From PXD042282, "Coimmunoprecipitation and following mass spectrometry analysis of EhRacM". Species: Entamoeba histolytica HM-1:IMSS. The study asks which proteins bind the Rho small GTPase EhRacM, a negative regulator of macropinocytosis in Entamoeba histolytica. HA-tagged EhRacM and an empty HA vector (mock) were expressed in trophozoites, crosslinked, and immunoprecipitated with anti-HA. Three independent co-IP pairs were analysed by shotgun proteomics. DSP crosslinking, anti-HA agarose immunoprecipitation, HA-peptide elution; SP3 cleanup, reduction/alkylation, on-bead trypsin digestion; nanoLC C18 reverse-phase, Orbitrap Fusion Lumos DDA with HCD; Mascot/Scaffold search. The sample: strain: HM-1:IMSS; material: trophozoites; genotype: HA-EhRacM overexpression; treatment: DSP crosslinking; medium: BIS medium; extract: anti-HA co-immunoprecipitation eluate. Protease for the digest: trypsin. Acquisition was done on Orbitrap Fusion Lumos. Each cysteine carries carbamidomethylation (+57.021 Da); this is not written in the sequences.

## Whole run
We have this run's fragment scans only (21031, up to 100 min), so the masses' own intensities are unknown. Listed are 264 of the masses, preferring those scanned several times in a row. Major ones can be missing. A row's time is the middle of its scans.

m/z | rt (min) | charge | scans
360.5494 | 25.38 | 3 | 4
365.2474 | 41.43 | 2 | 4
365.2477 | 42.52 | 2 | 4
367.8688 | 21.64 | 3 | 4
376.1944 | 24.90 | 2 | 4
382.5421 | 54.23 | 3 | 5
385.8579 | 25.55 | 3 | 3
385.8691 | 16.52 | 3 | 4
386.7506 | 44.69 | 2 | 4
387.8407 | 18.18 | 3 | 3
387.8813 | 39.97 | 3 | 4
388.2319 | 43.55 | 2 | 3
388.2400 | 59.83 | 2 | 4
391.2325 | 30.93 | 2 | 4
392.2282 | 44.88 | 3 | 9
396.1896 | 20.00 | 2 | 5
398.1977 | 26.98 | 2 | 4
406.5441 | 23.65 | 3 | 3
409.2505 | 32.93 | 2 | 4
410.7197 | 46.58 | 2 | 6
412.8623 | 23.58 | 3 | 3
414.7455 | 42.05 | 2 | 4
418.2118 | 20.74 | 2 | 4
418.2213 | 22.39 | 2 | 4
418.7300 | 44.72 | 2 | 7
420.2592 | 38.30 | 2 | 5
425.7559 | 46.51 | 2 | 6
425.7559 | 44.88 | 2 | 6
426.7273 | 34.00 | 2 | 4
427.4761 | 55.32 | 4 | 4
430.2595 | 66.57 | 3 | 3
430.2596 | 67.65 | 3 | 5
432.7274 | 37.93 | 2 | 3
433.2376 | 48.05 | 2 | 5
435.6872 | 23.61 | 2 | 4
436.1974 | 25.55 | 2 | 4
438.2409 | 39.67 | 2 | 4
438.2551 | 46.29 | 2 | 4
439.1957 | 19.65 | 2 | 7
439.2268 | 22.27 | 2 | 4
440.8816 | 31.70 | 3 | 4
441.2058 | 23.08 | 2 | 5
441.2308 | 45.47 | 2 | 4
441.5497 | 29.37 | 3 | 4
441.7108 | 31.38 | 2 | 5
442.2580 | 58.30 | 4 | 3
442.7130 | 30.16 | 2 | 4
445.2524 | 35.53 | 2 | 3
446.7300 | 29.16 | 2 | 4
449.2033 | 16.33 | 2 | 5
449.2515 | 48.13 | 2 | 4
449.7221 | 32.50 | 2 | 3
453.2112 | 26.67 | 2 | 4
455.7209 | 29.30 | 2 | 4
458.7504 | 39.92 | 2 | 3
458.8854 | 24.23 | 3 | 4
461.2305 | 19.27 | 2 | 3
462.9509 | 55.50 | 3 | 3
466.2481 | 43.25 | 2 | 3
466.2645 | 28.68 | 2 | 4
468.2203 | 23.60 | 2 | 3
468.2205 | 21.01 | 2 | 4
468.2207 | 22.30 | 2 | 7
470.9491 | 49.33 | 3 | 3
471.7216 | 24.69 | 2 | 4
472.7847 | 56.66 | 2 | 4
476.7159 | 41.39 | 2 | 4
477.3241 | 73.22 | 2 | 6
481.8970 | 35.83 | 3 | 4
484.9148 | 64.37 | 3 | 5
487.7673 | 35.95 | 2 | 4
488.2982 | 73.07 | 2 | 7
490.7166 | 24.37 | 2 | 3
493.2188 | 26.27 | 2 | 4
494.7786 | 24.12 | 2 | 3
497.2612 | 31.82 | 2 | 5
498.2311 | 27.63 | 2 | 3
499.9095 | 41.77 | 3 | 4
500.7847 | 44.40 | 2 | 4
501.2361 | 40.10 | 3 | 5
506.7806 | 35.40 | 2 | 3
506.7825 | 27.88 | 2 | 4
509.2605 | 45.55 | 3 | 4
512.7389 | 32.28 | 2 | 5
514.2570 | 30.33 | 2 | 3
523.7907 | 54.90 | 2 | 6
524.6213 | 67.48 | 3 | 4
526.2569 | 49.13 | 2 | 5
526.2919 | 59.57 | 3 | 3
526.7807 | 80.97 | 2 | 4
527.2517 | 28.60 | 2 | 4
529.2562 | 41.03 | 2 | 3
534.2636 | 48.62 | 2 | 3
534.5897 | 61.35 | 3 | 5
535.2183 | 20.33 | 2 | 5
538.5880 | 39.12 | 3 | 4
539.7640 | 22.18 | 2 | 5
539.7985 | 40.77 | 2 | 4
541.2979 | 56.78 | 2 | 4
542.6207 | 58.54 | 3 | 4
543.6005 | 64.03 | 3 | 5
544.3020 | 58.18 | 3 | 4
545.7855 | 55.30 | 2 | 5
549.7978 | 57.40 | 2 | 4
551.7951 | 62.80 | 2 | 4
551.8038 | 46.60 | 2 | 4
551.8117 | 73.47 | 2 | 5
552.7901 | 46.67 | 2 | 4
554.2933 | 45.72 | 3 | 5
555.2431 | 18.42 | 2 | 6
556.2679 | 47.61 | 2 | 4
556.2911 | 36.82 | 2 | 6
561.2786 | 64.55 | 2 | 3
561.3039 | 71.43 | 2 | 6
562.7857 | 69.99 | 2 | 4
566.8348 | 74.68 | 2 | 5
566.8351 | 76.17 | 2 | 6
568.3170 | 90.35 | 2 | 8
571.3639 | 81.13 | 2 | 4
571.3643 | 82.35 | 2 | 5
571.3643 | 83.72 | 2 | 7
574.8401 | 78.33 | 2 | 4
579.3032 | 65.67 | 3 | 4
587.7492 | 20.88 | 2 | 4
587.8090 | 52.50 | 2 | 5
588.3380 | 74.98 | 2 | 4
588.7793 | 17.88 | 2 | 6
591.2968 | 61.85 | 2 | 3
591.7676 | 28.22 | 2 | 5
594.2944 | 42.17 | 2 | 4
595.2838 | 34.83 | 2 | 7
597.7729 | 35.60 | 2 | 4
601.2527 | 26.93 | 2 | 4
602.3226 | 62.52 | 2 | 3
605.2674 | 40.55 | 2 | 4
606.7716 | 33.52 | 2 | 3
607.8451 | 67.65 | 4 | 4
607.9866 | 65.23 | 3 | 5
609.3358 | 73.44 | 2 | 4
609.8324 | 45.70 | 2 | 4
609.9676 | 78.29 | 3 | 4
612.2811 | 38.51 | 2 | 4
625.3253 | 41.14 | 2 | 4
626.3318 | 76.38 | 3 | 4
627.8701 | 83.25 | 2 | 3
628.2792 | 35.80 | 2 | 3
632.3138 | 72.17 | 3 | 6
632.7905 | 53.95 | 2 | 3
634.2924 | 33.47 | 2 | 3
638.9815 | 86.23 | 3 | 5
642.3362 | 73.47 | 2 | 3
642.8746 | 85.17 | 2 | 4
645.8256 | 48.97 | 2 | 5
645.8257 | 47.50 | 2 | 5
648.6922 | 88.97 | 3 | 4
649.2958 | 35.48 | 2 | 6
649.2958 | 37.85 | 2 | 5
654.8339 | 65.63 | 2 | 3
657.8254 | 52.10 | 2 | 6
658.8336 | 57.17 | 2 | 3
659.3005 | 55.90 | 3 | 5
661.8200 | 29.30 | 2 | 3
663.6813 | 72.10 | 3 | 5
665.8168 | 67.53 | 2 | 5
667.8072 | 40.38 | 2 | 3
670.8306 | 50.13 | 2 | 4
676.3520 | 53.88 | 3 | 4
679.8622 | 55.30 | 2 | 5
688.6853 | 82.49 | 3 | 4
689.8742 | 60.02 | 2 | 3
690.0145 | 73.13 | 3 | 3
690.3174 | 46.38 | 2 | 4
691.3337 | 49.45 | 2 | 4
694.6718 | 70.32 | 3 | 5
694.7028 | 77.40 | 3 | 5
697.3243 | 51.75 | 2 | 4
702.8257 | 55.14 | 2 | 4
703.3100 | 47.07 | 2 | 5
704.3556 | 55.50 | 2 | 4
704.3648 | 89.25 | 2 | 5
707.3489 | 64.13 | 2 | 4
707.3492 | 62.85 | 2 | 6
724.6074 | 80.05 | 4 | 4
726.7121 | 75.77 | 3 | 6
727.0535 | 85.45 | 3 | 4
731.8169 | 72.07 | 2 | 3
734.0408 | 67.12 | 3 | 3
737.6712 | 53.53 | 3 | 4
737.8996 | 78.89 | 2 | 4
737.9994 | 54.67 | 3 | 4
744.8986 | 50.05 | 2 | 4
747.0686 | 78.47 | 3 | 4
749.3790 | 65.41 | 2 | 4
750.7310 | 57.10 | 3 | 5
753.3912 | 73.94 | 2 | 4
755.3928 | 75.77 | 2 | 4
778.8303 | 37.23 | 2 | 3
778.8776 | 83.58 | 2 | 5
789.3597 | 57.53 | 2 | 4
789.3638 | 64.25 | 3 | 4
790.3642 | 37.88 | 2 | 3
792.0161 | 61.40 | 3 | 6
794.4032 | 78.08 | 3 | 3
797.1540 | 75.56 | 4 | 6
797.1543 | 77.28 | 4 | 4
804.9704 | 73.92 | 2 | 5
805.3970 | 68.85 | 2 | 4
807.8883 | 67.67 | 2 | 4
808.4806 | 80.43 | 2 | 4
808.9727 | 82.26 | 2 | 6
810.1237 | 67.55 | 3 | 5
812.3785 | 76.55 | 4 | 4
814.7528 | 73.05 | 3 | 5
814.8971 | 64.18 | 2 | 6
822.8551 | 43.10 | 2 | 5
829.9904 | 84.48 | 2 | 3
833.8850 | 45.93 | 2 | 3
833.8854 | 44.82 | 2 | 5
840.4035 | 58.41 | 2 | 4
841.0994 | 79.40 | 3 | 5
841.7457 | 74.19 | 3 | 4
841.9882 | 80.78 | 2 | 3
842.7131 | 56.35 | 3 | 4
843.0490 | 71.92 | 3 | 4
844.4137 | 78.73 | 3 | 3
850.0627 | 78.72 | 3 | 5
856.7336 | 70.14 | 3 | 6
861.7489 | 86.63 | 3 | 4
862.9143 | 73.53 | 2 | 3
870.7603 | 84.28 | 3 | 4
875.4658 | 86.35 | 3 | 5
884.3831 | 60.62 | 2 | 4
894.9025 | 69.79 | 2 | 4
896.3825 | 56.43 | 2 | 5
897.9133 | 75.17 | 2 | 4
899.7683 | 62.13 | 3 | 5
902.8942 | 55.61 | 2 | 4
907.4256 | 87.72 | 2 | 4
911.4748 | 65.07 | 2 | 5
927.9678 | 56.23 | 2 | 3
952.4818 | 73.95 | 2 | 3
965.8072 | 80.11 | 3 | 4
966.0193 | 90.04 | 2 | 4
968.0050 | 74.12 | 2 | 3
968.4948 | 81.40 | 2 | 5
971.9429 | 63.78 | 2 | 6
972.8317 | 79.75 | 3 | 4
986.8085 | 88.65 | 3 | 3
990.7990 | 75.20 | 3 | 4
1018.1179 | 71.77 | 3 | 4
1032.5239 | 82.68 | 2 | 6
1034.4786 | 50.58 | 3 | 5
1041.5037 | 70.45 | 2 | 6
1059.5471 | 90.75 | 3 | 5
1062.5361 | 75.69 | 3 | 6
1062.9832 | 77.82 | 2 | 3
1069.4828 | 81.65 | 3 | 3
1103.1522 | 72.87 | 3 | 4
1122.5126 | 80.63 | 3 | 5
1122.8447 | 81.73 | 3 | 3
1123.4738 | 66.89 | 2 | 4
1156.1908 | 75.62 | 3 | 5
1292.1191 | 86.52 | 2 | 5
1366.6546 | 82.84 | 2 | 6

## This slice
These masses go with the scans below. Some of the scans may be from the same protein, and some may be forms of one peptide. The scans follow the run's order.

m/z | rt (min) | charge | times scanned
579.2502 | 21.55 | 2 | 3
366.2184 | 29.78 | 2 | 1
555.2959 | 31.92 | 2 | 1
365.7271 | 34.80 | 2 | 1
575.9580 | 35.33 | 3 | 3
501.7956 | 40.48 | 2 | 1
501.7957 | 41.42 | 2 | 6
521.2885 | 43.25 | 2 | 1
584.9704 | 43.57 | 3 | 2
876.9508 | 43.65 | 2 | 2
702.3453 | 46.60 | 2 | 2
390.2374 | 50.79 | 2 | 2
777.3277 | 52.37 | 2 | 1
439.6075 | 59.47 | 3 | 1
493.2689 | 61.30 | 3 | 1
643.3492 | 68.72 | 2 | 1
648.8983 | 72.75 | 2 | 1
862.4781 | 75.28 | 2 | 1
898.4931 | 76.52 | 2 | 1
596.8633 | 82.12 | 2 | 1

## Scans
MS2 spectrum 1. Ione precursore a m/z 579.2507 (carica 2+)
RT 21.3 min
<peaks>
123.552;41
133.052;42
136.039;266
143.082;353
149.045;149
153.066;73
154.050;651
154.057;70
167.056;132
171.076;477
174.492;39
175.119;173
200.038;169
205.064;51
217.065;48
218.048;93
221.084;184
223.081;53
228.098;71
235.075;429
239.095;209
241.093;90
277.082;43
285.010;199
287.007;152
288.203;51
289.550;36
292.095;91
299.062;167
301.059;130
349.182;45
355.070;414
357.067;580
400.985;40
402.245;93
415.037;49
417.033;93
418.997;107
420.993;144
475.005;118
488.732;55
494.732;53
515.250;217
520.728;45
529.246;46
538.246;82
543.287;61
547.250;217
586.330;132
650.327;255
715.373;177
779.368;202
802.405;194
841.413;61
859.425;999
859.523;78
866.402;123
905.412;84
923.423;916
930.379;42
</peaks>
Leading candidate: SM(ox)GSETM(ox)NIR
Conf.: 99%
Next best: n/a
Explained peaks: 171.08 [b2-CH4SO] | 175.12 [y1] | 217.07 [b2-H2O] | 228.10 [b3-CH4SO] | 235.08 [b2] | 288.20 [y2] | 292.10 [b3] | 402.25 [y3] | 547.25 [p-CH4SO 2+] | 586.33 [y5-CH4SO] | 650.33 [y5] | 715.37 [y6-CH4SO] | 779.37 [y6] | 802.41 [y7-CH4SO] | 859.43 [y8-CH4SO] | 866.40 [y7] | 905.41 [y8-H2O] | 923.42 [y8]

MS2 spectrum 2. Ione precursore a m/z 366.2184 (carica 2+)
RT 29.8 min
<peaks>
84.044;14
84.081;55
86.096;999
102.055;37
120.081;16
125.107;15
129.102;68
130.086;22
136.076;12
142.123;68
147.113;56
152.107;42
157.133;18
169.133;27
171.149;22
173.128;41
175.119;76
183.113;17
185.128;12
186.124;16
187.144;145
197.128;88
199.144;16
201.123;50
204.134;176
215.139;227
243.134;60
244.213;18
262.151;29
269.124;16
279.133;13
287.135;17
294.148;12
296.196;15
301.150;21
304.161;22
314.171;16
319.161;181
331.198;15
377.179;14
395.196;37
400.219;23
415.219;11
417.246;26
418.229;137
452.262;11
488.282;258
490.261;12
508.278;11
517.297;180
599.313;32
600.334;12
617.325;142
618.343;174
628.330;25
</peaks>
Leading candidate: LTVVN(deam)GK
Conf.: 99%
Next best: n/a
Explained peaks: 84.08 [imm. K-NH3] | 86.10 [imm. L/I] | 129.10 [y1-H2O] | 130.09 [y1-NH3] | 147.11 [y1] | 171.15 [internal VV-CO] | 173.13 [internal TV-CO] | 183.11 [internal TV-H2O] | 186.12 [y2-H2O] | 187.14 [a2] | 197.13 [b2-H2O] | 199.14 [internal VV] | 201.12 [internal TV] | 204.13 [y2] | 215.14 [b2] | 296.20 [b3-H2O] | 301.15 [y3-H2O] | 314.17 [internal VVN(deam)] | 319.16 [y3] | 400.22 [y4-H2O] | 415.22 [internal TVVN(deam)] | 418.23 [y4] | 517.30 [y5] | 600.33 [y6-H2O] | 618.34 [y6]

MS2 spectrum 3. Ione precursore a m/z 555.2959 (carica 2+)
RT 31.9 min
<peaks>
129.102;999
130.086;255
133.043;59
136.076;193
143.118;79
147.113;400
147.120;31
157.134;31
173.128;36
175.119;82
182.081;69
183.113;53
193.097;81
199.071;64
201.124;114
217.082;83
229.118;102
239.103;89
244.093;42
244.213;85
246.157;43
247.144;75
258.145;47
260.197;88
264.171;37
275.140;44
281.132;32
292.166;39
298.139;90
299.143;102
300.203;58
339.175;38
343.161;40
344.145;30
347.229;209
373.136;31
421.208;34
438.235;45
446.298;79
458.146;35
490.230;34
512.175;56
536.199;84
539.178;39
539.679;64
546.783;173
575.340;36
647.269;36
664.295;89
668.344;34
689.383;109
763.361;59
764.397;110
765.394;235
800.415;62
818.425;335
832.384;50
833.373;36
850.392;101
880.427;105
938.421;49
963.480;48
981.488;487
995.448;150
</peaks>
Leading candidate: KYENEVSLK
Conf.: 99%
Next best: n/a
Explained peaks: 129.10 [y1-H2O] | 130.09 [y1-NH3] | 136.08 [imm. Y] | 147.11 [y1] | 173.13 [internal SL-CO] | 183.11 [internal SL-H2O] | 201.12 [internal SL] | 229.12 [internal EV] | 244.09 [internal EN] | 260.20 [y2] | 264.17 [a2] | 275.14 [b2-NH3] | 292.17 [b2] | 343.16 [internal NEV] | 347.23 [y3] | 373.14 [internal ENE] | 421.21 [b3] | 446.30 [y4] | 536.20 [internal YENE] | 546.78 [p-NH3 2+] | 575.34 [y5] | 647.27 [b5-NH3] | 664.30 [b5] | 689.38 [y6] | 763.36 [b6] | 800.42 [y7-H2O] | 818.43 [y7] | 832.38 [b7-H2O] | 833.37 [b7-NH3] | 850.39 [b7] | 963.48 [b8] | 981.49 [y8]

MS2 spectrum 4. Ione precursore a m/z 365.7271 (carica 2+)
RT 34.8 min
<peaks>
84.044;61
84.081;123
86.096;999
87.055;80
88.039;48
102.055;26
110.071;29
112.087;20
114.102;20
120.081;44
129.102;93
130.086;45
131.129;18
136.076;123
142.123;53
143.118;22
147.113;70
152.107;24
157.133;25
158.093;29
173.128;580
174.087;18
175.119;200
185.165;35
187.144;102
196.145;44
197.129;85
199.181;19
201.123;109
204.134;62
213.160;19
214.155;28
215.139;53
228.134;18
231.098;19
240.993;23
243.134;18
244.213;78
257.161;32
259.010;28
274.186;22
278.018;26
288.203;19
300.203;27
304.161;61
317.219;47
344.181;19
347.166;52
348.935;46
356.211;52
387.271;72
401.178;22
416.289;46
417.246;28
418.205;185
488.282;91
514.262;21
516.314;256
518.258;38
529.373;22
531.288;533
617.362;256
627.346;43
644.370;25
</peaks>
Relative to scan 2, this peptide measures about 0.98 Da lighter. Shared peaks include that scan's b2, y1 and y2. Moved by the same mass: scan 2's y4 to 417.25, y5 to 516.31, y6 to 617.36.
Leading candidate: LTVVNGK
Conf.: 95%
Next best: n/a
Explained peaks: 84.08 [imm. K-NH3] | 86.10 [imm. L/I] | 87.06 [imm. N] | 129.10 [y1-H2O] | 130.09 [y1-NH3] | 147.11 [y1] | 187.14 [a2] | 197.13 [b2-H2O] | 204.13 [y2] | 215.14 [b2] | 417.25 [y4] | 516.31 [y5] | 617.36 [y6]

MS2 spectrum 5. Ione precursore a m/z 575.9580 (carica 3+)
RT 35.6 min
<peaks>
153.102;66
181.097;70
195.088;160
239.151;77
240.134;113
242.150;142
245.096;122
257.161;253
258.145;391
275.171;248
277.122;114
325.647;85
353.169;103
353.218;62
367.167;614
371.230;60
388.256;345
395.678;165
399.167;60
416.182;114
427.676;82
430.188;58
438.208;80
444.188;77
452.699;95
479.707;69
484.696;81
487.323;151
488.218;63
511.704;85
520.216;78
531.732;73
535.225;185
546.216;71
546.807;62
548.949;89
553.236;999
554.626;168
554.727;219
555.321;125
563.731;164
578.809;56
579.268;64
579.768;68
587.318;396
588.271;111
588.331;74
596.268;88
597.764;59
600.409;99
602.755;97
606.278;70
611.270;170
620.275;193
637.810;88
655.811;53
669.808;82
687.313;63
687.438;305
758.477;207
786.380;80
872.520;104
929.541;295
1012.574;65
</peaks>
Leading candidate: HGKDDPM(ox)GNASLVLQK
Conf.: 99%
Next best: n/a
Explained peaks: 195.09 [b2] | 242.15 [internal LQ] | 245.10 [internal PM(ox)] | 257.16 [y2-H2O] | 258.15 [y2-NH3] | 275.17 [y2] | 277.12 [b5 2+] | 325.65 [b6 2+] | 371.23 [y3-NH3] | 388.26 [y3] | 399.17 [b7 2+] | 427.68 [b8 2+] | 438.21 [b4] | 484.70 [b9 2+] | 487.32 [y4] | 511.70 [b10-NH3 2+] | 520.22 [b10 2+] | 535.23 [b5-H2O] | 553.24 [b5] | 554.63 [p-CH4SO 3+] | 554.73 [b11-H2O 2+] | 555.32 [y11-CH4SO 2+] | 563.73 [b11 2+] | 578.81 [y11-NH3 2+] | 587.32 [y11 2+] | 600.41 [y5] | 611.27 [b12-H2O 2+] | 620.28 [b12 2+] | 669.81 [b13 2+] | 687.44 [y6] | 758.48 [y7] | 872.52 [y8] | 929.54 [y9] | 1012.57 [y10-CH4SO]

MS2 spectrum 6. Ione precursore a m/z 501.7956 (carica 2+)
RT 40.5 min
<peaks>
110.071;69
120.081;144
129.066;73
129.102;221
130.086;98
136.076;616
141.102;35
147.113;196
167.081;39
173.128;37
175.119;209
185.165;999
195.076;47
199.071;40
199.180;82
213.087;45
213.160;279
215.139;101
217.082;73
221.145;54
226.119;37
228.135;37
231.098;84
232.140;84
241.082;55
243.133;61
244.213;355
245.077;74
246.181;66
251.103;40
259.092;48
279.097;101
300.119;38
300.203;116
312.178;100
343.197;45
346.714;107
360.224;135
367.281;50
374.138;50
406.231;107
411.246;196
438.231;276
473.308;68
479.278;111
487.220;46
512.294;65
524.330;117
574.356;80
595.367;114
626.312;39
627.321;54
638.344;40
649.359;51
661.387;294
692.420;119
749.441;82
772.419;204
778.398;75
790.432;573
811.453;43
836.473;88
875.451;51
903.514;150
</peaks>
Leading candidate: unidentified
Several fragments fit a peptide of similar m/z: EEYDESGPAIVHR (3+), giving 175.12 [y1] | 259.09 [b2] | 312.18 [y2] | 411.25 [y3] | 524.33 [y4] | 595.37 [y5] | 692.42 [y6] | 749.44 [y7] | 836.47 [y8]

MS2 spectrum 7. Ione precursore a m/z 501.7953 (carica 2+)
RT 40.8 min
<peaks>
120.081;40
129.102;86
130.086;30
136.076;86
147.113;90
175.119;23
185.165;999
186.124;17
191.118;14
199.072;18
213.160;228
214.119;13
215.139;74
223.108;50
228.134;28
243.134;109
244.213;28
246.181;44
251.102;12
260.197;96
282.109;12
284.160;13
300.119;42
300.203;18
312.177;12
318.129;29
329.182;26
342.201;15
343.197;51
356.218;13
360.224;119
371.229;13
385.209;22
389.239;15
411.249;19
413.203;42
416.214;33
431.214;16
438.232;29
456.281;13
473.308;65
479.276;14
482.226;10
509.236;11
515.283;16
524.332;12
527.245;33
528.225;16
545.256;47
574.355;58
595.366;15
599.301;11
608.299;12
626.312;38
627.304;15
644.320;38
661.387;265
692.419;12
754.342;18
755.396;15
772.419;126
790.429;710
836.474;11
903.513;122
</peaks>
Leading candidate: unassigned
Several fragments fit a peptide of similar m/z: EEYDESGPAIVHR (3+), giving 175.12 [y1] | 312.18 [y2] | 411.25 [y3] | 524.33 [y4] | 595.37 [y5] | 692.42 [y6] | 836.47 [y8]

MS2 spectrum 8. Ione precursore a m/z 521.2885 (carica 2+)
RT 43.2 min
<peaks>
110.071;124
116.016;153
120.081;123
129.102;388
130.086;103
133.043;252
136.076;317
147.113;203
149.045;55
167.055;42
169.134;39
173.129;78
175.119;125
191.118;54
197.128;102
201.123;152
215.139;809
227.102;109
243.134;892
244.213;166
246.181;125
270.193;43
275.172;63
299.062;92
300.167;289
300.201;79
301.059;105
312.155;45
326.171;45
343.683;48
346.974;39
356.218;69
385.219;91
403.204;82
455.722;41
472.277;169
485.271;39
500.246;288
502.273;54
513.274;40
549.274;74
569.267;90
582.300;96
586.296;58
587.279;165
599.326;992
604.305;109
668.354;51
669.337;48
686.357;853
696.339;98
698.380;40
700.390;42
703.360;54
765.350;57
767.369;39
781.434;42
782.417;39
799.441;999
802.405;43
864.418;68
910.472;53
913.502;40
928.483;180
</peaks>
Leading candidate: LELSPVNNR
Conf.: 99%
Next best: n/a
Explained peaks: 169.13 [internal PV-CO] | 173.13 [internal LS-CO] | 175.12 [y1] | 197.13 [internal PV] | 201.12 [internal LS] | 215.14 [a2] | 243.13 [b2] | 300.17 [y5 2+] | 343.68 [y6 2+] | 356.22 [b3] | 403.20 [y3] | 502.27 [y4] | 582.30 [y5-NH3] | 599.33 [y5] | 668.35 [y6-H2O] | 669.34 [y6-NH3] | 686.36 [y6] | 781.43 [y7-H2O] | 782.42 [y7-NH3] | 799.44 [y7] | 910.47 [y8-H2O] | 928.48 [y8]

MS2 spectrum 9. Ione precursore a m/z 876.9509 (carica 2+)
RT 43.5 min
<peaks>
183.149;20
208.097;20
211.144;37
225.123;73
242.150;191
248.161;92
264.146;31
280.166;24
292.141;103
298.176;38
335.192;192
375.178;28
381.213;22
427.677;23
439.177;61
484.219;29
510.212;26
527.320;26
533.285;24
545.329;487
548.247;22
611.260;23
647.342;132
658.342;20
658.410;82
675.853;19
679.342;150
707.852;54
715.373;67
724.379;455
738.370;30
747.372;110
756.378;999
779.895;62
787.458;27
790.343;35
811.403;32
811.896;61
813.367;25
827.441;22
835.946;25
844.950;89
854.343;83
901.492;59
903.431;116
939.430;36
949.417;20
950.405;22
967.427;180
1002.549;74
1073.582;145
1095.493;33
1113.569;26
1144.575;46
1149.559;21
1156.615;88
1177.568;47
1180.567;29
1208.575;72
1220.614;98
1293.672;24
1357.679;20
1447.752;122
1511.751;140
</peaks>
Leading candidate: LQPGHM(ox)ATNELPLSTK
Conf.: 99%
Next best: n/a
Explained peaks: 183.15 [internal LP-CO] | 211.14 [internal LP] | 225.12 [b2-NH3] | 242.15 [b2] | 248.16 [y2] | 280.17 [internal PLS-H2O] | 292.14 [internal PGH] | 298.18 [internal PLS] | 335.19 [y3] | 439.18 [internal PGHM(ox)] | 510.21 [internal PGHM(ox)A] | 527.32 [y5-H2O] | 533.29 [b5] | 545.33 [y5] | 548.25 [b10 2+] | 611.26 [internal PGHM(ox)AT] | 647.34 [y12-CH4SO 2+] | 658.41 [y6] | 675.85 [y13-CH4SO 2+] | 679.34 [y12 2+] | 707.85 [y13 2+] | 724.38 [y14-CH4SO 2+] | 747.37 [y14-H2O 2+] | 756.38 [y14 2+] | 787.46 [y7] | 811.40 [y15-H2O 2+] | 811.90 [y15-NH3 2+] | 844.95 [p-CH4SO 2+] | 901.49 [y8] | 949.42 [b9-NH3] | 1002.55 [y9] | 1073.58 [y10] | 1095.49 [b10] | 1144.58 [b11-CH4SO] | 1156.62 [y11-CH4SO] | 1208.58 [b11] | 1220.61 [y11] | 1293.67 [y12-CH4SO] | 1357.68 [y12] | 1447.75 [y14-CH4SO] | 1511.75 [y14]

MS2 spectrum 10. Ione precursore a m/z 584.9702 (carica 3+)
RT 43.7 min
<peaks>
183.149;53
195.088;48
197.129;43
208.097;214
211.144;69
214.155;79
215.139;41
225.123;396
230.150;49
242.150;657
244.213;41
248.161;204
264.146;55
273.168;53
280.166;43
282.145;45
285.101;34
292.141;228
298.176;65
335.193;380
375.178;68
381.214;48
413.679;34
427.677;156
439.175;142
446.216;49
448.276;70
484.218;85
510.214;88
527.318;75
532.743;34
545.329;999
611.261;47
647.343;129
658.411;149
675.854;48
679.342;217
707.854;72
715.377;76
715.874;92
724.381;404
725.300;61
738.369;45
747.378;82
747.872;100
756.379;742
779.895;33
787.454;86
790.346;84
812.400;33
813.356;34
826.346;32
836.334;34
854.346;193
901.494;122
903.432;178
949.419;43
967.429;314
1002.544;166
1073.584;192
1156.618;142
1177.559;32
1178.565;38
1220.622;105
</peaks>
Same neutral mass as scan 9, at another charge and at about the same time. Recurring here: that scan's y7, y8, y9, y10, y11, y12 2+, y13 2+ and y14 2+.
Leading candidate: LQPGHM(ox)ATNELPLSTK
Conf.: 99%
Next best: n/a
Explained peaks: 183.15 [internal LP-CO] | 195.09 [internal GH] | 211.14 [internal LP] | 214.16 [a2] | 225.12 [b2-NH3] | 230.15 [y2-H2O] | 242.15 [b2] | 248.16 [y2] | 273.17 [y5 2+] | 280.17 [internal PLS-H2O] | 285.10 [internal HM(ox)] | 292.14 [internal PGH] | 298.18 [internal PLS] | 335.19 [y3] | 439.18 [internal PGHM(ox)] | 448.28 [y4] | 510.21 [internal PGHM(ox)A] | 527.32 [y5-H2O] | 545.33 [y5] | 611.26 [internal PGHM(ox)AT] | 647.34 [y12-CH4SO 2+] | 658.41 [y6] | 675.85 [y13-CH4SO 2+] | 679.34 [y12 2+] | 707.85 [y13 2+] | 724.38 [y14-CH4SO 2+] | 747.38 [y14-H2O 2+] | 747.87 [y14-NH3 2+] | 756.38 [y14 2+] | 787.45 [y7] | 901.49 [y8] | 949.42 [b9-NH3] | 1002.54 [y9] | 1073.58 [y10] | 1156.62 [y11-CH4SO] | 1220.62 [y11]

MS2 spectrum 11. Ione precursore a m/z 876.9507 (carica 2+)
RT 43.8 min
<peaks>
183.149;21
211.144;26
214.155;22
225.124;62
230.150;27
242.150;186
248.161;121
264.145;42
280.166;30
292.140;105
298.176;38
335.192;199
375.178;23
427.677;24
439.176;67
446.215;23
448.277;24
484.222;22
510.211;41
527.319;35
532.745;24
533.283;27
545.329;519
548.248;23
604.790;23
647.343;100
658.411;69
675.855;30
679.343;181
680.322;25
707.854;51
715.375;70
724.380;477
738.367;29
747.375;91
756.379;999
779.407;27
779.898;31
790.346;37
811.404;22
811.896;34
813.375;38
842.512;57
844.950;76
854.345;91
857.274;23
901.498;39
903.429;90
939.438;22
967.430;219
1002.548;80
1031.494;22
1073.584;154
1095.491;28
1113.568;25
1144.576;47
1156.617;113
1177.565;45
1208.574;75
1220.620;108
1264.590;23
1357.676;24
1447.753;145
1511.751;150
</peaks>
Same precursor as scan 9 and at about the same time. Shared peaks include scan 9's y9, y10, y11, y12, y12 2+, y13 2+, y14 and y14 2+.
Leading candidate: LQPGHM(ox)ATNELPLSTK
Conf.: 99%
Next best: n/a
Explained peaks: 183.15 [internal LP-CO] | 211.14 [internal LP] | 214.16 [a2] | 225.12 [b2-NH3] | 230.15 [y2-H2O] | 242.15 [b2] | 248.16 [y2] | 280.17 [internal PLS-H2O] | 292.14 [internal PGH] | 298.18 [internal PLS] | 335.19 [y3] | 439.18 [internal PGHM(ox)] | 448.28 [y4] | 510.21 [internal PGHM(ox)A] | 527.32 [y5-H2O] | 533.28 [b5] | 545.33 [y5] | 548.25 [b10 2+] | 604.79 [b11 2+] | 647.34 [y12-CH4SO 2+] | 658.41 [y6] | 675.86 [y13-CH4SO 2+] | 679.34 [y12 2+] | 680.32 [b6] | 707.85 [y13 2+] | 724.38 [y14-CH4SO 2+] | 747.38 [y14-H2O 2+] | 756.38 [y14 2+] | 811.40 [y15-H2O 2+] | 811.90 [y15-NH3 2+] | 844.95 [p-CH4SO 2+] | 901.50 [y8] | 1002.55 [y9] | 1031.49 [b10-CH4SO] | 1073.58 [y10] | 1095.49 [b10] | 1144.58 [b11-CH4SO] | 1156.62 [y11-CH4SO] | 1208.57 [b11] | 1220.62 [y11] | 1357.68 [y12] | 1447.75 [y14-CH4SO] | 1511.75 [y14]

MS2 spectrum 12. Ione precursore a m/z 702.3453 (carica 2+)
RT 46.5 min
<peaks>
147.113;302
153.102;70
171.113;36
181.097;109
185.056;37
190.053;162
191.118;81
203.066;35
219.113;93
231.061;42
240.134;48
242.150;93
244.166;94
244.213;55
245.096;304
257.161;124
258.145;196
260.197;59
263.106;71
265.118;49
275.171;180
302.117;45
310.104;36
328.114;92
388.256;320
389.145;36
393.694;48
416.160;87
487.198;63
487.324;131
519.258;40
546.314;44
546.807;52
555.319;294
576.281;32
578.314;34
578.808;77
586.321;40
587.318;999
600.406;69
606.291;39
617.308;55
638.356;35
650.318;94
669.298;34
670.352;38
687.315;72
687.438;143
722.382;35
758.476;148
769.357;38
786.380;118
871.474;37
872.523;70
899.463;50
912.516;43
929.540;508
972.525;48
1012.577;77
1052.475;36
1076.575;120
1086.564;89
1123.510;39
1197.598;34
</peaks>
Against scan 5, the neutral mass is about 322.18 Da lighter. Shared peaks include that scan's y3, y4, y5, y6, y7, y8, y9 and y11 2+. Shifted by that mass: scan 5's b5 to 231.06 (b2 here).
Leading candidate: DDPM(ox)GNASLVLQK
Conf.: 99%
Next best: n/a
Explained peaks: 147.11 [y1] | 203.07 [a2] | 231.06 [b2] | 242.15 [internal LQ] | 245.10 [internal PM(ox)] | 257.16 [y2-H2O] | 258.15 [y2-NH3] | 275.17 [y2] | 302.12 [internal PM(ox)G] | 310.10 [b3-H2O] | 328.11 [b3] | 388.26 [y3] | 416.16 [internal PM(ox)GN] | 487.20 [internal PM(ox)GNA] | 487.32 [y4] | 555.32 [y11-CH4SO 2+] | 578.31 [y11-H2O 2+] | 578.81 [y11-NH3 2+] | 587.32 [y11 2+] | 600.41 [y5] | 687.44 [y6] | 758.48 [y7] | 872.52 [y8] | 912.52 [y9-NH3] | 929.54 [y9] | 1012.58 [y10-CH4SO] | 1076.58 [y10]

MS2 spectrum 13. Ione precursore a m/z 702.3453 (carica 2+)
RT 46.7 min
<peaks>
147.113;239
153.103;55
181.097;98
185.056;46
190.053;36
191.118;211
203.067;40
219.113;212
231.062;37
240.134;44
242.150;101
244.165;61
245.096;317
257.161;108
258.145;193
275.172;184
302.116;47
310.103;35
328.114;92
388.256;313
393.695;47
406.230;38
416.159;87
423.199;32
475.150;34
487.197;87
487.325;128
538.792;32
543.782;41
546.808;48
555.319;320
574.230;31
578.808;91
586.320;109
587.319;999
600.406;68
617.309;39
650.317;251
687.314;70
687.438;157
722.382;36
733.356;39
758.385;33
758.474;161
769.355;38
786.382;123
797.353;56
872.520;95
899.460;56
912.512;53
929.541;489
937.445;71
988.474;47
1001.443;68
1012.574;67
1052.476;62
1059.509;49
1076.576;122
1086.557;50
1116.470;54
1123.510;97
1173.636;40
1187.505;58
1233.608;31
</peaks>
The same precursor as scan 12 and at about the same time. Recurring here: scan 12's y4, y5, y6, y7, y8, y9, y10 and y11 2+.
Leading candidate: DDPM(ox)GNASLVLQK
Conf.: 99%
Next best: n/a
Explained peaks: 147.11 [y1] | 203.07 [a2] | 231.06 [b2] | 242.15 [internal LQ] | 245.10 [internal PM(ox)] | 257.16 [y2-H2O] | 258.15 [y2-NH3] | 275.17 [y2] | 302.12 [internal PM(ox)G] | 310.10 [b3-H2O] | 328.11 [b3] | 388.26 [y3] | 416.16 [internal PM(ox)GN] | 475.15 [b4] | 487.20 [internal PM(ox)GNA] | 487.33 [y4] | 538.79 [y10 2+] | 555.32 [y11-CH4SO 2+] | 574.23 [internal PM(ox)GNAS] | 578.81 [y11-NH3 2+] | 587.32 [y11 2+] | 600.41 [y5] | 687.44 [y6] | 758.47 [y7] | 872.52 [y8] | 912.51 [y9-NH3] | 929.54 [y9] | 1012.57 [y10-CH4SO] | 1076.58 [y10] | 1173.64 [y11]
Further peaks fit a co-eluting peptide: FAADGFM(ox)PM(ox)GTTK (2+), giving 219.11 [b2] | 406.23 [y4] | 650.32 [y6] | 797.35 [y7] | 1001.44 [y9] | 1116.47 [y10] | 1187.51 [y11]

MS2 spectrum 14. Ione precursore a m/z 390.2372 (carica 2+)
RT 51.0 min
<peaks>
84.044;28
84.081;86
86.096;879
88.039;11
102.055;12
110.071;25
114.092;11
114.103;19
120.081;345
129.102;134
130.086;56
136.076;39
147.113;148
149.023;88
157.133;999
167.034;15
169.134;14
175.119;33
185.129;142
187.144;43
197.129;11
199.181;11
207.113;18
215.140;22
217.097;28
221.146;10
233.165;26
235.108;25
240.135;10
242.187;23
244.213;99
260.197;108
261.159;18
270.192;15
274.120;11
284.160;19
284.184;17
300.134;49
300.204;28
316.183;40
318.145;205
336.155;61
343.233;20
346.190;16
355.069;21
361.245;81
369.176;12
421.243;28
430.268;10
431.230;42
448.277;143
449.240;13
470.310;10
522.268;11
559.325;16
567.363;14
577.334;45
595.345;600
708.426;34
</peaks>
Leading candidate: AIFSTLK
Conf.: 99%
Next best: n/a
Explained peaks: 84.08 [imm. K-NH3] | 86.10 [imm. L/I] | 120.08 [imm. F] | 129.10 [y1-H2O] | 130.09 [y1-NH3] | 147.11 [y1] | 157.13 [a2] | 185.13 [b2] | 187.14 [internal TL-CO] | 197.13 [internal TL-H2O] | 207.11 [internal FS-CO] | 215.14 [internal TL] | 217.10 [internal FS-H2O] | 233.17 [internal IF-CO] | 235.11 [internal FS] | 242.19 [y2-H2O] | 260.20 [y2] | 261.16 [internal IF] | 318.15 [internal FST-H2O] | 336.16 [internal FST] | 343.23 [y3-H2O] | 361.25 [y3] | 430.27 [y4-H2O] | 448.28 [y4] | 449.24 [internal IFST] | 577.33 [y5-H2O] | 595.35 [y5] | 708.43 [y6]

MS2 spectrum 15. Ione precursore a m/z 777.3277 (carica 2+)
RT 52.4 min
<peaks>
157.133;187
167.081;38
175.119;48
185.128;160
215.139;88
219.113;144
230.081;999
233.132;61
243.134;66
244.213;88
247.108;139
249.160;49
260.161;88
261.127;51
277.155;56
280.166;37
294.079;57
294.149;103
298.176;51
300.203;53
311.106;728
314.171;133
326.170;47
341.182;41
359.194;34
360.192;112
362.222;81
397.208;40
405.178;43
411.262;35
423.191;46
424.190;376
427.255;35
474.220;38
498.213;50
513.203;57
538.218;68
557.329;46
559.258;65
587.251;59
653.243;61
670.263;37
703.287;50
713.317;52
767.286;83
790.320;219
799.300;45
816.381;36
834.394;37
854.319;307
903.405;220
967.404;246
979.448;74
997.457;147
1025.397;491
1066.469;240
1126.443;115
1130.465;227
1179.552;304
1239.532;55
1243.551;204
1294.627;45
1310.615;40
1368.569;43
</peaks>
Leading candidate: YM(ox)LYLSNDDEM(ox)K
Conf.: 99%
Next best: n/a
Explained peaks: 247.11 [b2-CH4SO] | 294.15 [y2] | 311.11 [b2] | 359.19 [y3-CH4SO] | 360.19 [b3-CH4SO] | 405.18 [y3-H2O] | 423.19 [y3] | 424.19 [b3] | 474.22 [y4-CH4SO] | 538.22 [y4] | 559.26 [a4] | 587.25 [b4] | 653.24 [y5] | 703.29 [y6-CH4SO] | 767.29 [y6] | 790.32 [y7-CH4SO] | 854.32 [y7] | 903.41 [y8-CH4SO] | 967.40 [y8] | 1066.47 [y9-CH4SO] | 1130.47 [y9] | 1179.55 [y10-CH4SO] | 1243.55 [y10]

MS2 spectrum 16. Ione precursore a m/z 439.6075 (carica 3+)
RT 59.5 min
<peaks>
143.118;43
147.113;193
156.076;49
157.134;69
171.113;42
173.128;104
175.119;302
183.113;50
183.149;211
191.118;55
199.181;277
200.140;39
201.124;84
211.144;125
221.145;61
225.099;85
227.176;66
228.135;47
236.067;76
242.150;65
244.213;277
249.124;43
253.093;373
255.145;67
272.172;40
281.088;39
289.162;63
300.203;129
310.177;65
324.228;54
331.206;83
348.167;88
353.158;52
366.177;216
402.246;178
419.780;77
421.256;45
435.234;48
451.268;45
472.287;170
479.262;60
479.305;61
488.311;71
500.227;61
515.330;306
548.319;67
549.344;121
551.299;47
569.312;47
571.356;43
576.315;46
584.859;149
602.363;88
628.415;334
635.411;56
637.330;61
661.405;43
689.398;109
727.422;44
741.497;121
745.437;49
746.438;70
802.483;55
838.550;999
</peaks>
Leading candidate: IIDHPIIILNR
Conf.: 99%
Next best: n/a
Explained peaks: 175.12 [y1] | 183.15 [internal PI-CO] | 199.18 [a2] | 200.14 [internal LN-CO] | 211.14 [internal PI] | 225.10 [internal DH-CO] | 227.18 [b2] | 228.14 [internal LN] | 253.09 [internal DH] | 289.16 [y2] | 324.23 [internal PII] | 366.18 [internal IDH] | 402.25 [y3] | 419.78 [y7 2+] | 451.27 [a4] | 479.26 [b4] | 488.31 [y8 2+] | 515.33 [y4] | 548.32 [a5] | 576.32 [b5] | 602.36 [y10 2+] | 628.42 [y5] | 661.41 [a6] | 689.40 [b6] | 741.50 [y6] | 802.48 [b7] | 838.55 [y7]

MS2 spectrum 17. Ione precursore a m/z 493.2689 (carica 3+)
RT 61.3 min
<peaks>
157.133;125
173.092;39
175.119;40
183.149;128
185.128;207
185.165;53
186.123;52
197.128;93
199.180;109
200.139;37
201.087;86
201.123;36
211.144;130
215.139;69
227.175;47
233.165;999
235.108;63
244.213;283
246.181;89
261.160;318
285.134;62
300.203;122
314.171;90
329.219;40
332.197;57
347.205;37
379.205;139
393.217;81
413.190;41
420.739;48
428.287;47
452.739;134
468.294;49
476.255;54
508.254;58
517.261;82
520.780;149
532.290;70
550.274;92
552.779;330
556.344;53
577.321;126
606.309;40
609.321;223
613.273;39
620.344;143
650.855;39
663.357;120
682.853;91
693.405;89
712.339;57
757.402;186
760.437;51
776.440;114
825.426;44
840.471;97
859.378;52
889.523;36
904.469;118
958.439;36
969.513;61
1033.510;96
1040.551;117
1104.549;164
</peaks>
Leading candidate: IFIAEFHQVM(ox)VK
Conf.: 99%
Next best: n/a
Explained peaks: 157.13 [internal IA-CO] | 173.09 [internal AE-CO] | 185.13 [internal IA] | 201.09 [internal AE] | 233.17 [a2] | 246.18 [y2] | 261.16 [b2] | 285.13 [internal FH] | 314.17 [internal IAE] | 329.22 [y3-CH4SO] | 332.20 [internal FIA] | 347.21 [y6-CH4SO 2+] | 379.21 [y6 2+] | 393.22 [y3] | 413.19 [internal FHQ] | 420.74 [y7-CH4SO 2+] | 428.29 [y4-CH4SO] | 452.74 [y7 2+] | 508.25 [y8-H2O 2+] | 517.26 [y8 2+] | 520.78 [y9-CH4SO 2+] | 552.78 [y9 2+] | 556.34 [y5-CH4SO] | 577.32 [y10-CH4SO 2+] | 609.32 [y10 2+] | 620.34 [y5] | 650.86 [y11-CH4SO 2+] | 682.85 [y11 2+] | 693.41 [y6-CH4SO] | 757.40 [y6] | 840.47 [y7-CH4SO] | 904.47 [y7] | 969.51 [y8-CH4SO] | 1033.51 [y8] | 1040.55 [y9-CH4SO] | 1104.55 [y9]

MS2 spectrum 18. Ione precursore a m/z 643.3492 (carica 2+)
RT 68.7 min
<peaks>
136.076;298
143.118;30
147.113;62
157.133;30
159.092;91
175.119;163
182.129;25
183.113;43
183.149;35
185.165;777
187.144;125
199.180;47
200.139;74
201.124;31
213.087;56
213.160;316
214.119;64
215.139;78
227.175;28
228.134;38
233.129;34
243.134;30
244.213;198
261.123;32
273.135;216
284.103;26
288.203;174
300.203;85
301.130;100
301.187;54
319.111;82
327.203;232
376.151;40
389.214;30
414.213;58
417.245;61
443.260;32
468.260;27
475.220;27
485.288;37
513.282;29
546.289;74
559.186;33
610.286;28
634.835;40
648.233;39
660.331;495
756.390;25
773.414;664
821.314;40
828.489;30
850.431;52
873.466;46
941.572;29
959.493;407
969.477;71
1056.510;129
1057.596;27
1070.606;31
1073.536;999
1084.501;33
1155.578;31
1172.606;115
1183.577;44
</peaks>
Leading candidate: IVNWLNEEIR
Conf.: 99%
Next best: n/a
Explained peaks: 159.09 [imm. W] | 175.12 [y1] | 185.17 [a2] | 200.14 [internal LN-CO] | 213.16 [b2] | 214.12 [internal VN] | 215.14 [internal EI-CO] | 228.13 [internal LN] | 243.13 [internal EI] | 273.14 [internal NW-CO] | 288.20 [y2] | 301.13 [internal NW] | 327.20 [b3] | 414.21 [internal NWL] | 417.25 [y3] | 485.29 [a4] | 513.28 [b4] | 546.29 [y4] | 634.84 [p-NH3 2+] | 660.33 [y5] | 756.39 [y6-NH3] | 773.41 [y6] | 959.49 [y7] | 1056.51 [y8-NH3] | 1073.54 [y8] | 1155.58 [y9-NH3] | 1172.61 [y9]

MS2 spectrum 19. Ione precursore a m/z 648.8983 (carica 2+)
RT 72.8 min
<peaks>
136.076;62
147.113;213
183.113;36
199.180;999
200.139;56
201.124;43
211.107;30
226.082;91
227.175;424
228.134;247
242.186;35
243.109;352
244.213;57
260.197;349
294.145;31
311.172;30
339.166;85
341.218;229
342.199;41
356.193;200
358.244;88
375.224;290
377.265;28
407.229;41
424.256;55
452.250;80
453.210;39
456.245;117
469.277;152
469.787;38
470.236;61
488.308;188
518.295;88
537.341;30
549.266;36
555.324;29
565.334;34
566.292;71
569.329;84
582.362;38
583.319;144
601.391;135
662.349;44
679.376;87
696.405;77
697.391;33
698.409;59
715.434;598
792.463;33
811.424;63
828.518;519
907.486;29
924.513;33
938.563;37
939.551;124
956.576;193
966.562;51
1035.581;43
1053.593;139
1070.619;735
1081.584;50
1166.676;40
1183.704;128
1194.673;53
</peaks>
Leading candidate: ILNQINLIDLK
Conf.: 99%
Next best: n/a
Explained peaks: 147.11 [y1] | 199.18 [a2] | 200.14 [internal LN-CO] | 227.18 [b2] | 228.13 [internal LN] | 242.19 [y2-H2O] | 243.11 [internal NQ] | 260.20 [y2] | 341.22 [b3] | 342.20 [internal LID] | 356.19 [internal LNQ] | 375.22 [y3] | 452.25 [b4-NH3] | 456.25 [internal NLID] | 469.28 [b4] | 469.79 [y8-H2O 2+] | 470.24 [internal NQIN] | 488.31 [y4] | 565.33 [b5-NH3] | 582.36 [b5] | 601.39 [y5] | 679.38 [b6-NH3] | 696.41 [b6] | 698.41 [y6-NH3] | 715.43 [y6] | 792.46 [b7-NH3] | 828.52 [y7] | 938.56 [y8-H2O] | 939.55 [y8-NH3] | 956.58 [y8] | 1053.59 [y9-NH3] | 1070.62 [y9] | 1166.68 [y10-NH3] | 1183.70 [y10]

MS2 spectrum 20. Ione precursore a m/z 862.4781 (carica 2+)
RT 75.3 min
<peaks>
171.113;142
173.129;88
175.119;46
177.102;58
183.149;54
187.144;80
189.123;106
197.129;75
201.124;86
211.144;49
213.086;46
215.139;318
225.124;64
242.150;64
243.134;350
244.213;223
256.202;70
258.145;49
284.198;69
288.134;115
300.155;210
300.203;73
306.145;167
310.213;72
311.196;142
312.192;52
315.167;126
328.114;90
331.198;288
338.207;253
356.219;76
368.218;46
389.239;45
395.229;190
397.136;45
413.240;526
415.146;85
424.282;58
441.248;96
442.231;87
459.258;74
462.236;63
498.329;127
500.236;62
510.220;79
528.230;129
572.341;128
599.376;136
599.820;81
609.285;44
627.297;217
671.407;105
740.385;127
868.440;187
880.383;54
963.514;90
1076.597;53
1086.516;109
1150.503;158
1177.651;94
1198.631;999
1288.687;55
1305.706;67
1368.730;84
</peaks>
Leading candidate: ELLGIPDDSIVLQPSK
Conf.: 99%
Next best: n/a
Explained peaks: 171.11 [internal LG] | 173.13 [internal SI-CO] | 183.15 [internal IP-CO] | 201.12 [internal SI] | 211.14 [internal IP] | 213.09 [internal PD] | 215.14 [a2] | 225.12 [b2-H2O] | 242.15 [internal LQ] | 243.13 [b2] | 284.20 [internal LLG] | 328.11 [internal PDD] | 331.20 [y3] | 338.21 [b3-H2O] | 356.22 [b3] | 395.23 [b4-H2O] | 413.24 [b4] | 415.15 [internal PDDS] | 441.25 [y4-H2O] | 442.23 [y4-NH3] | 459.26 [y4] | 528.23 [internal PDDSI] | 572.34 [y5] | 599.82 [y11 2+] | 627.30 [internal PDDSIV] | 671.41 [y6] | 1198.63 [y11] | 1368.73 [y13]

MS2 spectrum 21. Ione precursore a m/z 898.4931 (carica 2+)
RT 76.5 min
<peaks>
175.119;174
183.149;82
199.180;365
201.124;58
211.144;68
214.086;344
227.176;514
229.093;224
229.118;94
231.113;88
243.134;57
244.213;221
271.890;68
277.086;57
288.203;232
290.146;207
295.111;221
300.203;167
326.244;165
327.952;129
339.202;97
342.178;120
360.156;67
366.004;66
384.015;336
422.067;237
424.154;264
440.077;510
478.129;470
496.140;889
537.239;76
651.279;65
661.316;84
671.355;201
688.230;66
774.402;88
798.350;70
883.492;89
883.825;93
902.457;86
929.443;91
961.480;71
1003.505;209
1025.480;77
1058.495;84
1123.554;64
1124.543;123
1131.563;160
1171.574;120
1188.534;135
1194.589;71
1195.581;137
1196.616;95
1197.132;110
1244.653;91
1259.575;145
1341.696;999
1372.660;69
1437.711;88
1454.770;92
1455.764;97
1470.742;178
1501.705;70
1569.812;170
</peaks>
Leading candidate: IIVEPLQTQIEEDLR
Conf.: 99%
Next best: n/a
Explained peaks: 175.12 [y1] | 199.18 [a2] | 227.18 [b2] | 288.20 [y2] | 326.24 [b3] | 339.20 [internal PLQ] | 661.32 [y5] | 671.36 [y11 2+] | 774.40 [y6] | 902.46 [y7] | 1003.51 [y8] | 1131.56 [y9] | 1244.65 [y10] | 1341.70 [y11] | 1470.74 [y12] | 1569.81 [y13]

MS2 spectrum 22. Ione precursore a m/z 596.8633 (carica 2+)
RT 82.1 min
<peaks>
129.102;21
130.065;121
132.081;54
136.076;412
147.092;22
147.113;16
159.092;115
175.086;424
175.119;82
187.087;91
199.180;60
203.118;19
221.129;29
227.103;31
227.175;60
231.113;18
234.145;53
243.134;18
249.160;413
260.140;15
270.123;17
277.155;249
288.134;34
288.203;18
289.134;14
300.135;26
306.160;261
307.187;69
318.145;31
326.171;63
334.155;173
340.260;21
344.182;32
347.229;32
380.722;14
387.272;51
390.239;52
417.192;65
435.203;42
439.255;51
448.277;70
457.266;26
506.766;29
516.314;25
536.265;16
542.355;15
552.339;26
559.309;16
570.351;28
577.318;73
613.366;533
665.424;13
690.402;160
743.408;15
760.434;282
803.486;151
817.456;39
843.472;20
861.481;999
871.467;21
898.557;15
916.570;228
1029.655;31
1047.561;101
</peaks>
Leading candidate: YLLLLETLSK
Conf.: 99%
Next best: n/a
Explained peaks: 129.10 [y1-H2O] | 136.08 [imm. Y] | 147.11 [y1] | 234.15 [y2] | 249.16 [a2] | 277.16 [b2] | 326.17 [internal LET-H2O] | 340.26 [internal LLL] | 344.18 [internal LET] | 347.23 [y3] | 390.24 [b3] | 448.28 [y4] | 457.27 [internal LLET] | 559.31 [y5-H2O] | 577.32 [y5] | 690.40 [y6] | 803.49 [y7] | 898.56 [y8-H2O] | 916.57 [y8] | 1029.66 [y9]

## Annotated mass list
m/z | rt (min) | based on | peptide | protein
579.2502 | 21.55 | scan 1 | SM(ox)GSETM(ox)NIR | C2 domain protein, putative (C4M0W7)
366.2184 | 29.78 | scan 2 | LTVVN(deam)GK | C2 domain protein, putative (C4M0W7)
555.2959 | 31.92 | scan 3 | KYENEVSLK | DH domain-containing protein (C4M2E2)
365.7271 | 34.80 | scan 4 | LTVVNGK | C2 domain protein, putative (C4M0W7)
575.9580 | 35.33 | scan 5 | HGKDDPM(ox)GNASLVLQK | C2 domain protein, putative (C4M0W7)
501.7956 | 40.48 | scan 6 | unassigned | -
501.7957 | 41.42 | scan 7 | unassigned | -
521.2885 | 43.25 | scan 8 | LELSPVNNR | DH domain-containing protein (C4M2E2)
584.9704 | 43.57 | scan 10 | LQPGHM(ox)ATNELPLSTK | C2 domain protein, putative (C4M0W7)
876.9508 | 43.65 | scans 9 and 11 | LQPGHM(ox)ATNELPLSTK | C2 domain protein, putative (C4M0W7)
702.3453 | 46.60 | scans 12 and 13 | DDPM(ox)GNASLVLQK | C2 domain protein, putative (C4M0W7)
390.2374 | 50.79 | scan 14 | AIFSTLK | DH domain-containing protein (C4M2E2)
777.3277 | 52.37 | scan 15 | YM(ox)LYLSNDDEM(ox)K | DH domain-containing protein (C4M2E2)
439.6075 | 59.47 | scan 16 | IIDHPIIILNR | Uncharacterized protein (C4M144)
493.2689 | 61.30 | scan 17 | IFIAEFHQVM(ox)VK | DH domain-containing protein (C4M2E2)
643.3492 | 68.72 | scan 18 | IVNWLNEEIR | DH domain-containing protein (C4M2E2)
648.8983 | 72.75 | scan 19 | ILNQINLIDLK | DH domain-containing protein (C4M2E2)
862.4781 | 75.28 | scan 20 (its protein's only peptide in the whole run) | ELLGIPDDSIVLQPSK | Villidin, putative (C4M041) (rests on one peptide)
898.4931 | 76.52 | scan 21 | IIVEPLQTQIEEDLR | Uncharacterized protein (C4M144)
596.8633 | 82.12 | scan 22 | YLLLLETLSK | DH domain-containing protein (C4M2E2)

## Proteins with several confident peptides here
- Scans 1, 2, 4, 5, 9, 10, 11, 12 and 13: 5 peptides of C2 domain protein, putative (EHI_015290, C4M0W7). These scans cover residues 25-41 and 102-133 of its 281 residues.
- Scans 3, 8, 14, 15, 17, 18, 19 and 22: 8 peptides of DH domain-containing protein (EHI_158230, C4M2E2). These scans cover residues 558-567, 589-607, 613-633, 662-672 and 699-717 of its 738 residues.
- Scans 16 and 21: 2 peptides of Uncharacterized protein (EHI_107030, C4M144). These scans cover residues 582-596 and 621-631 of its 1041 residues.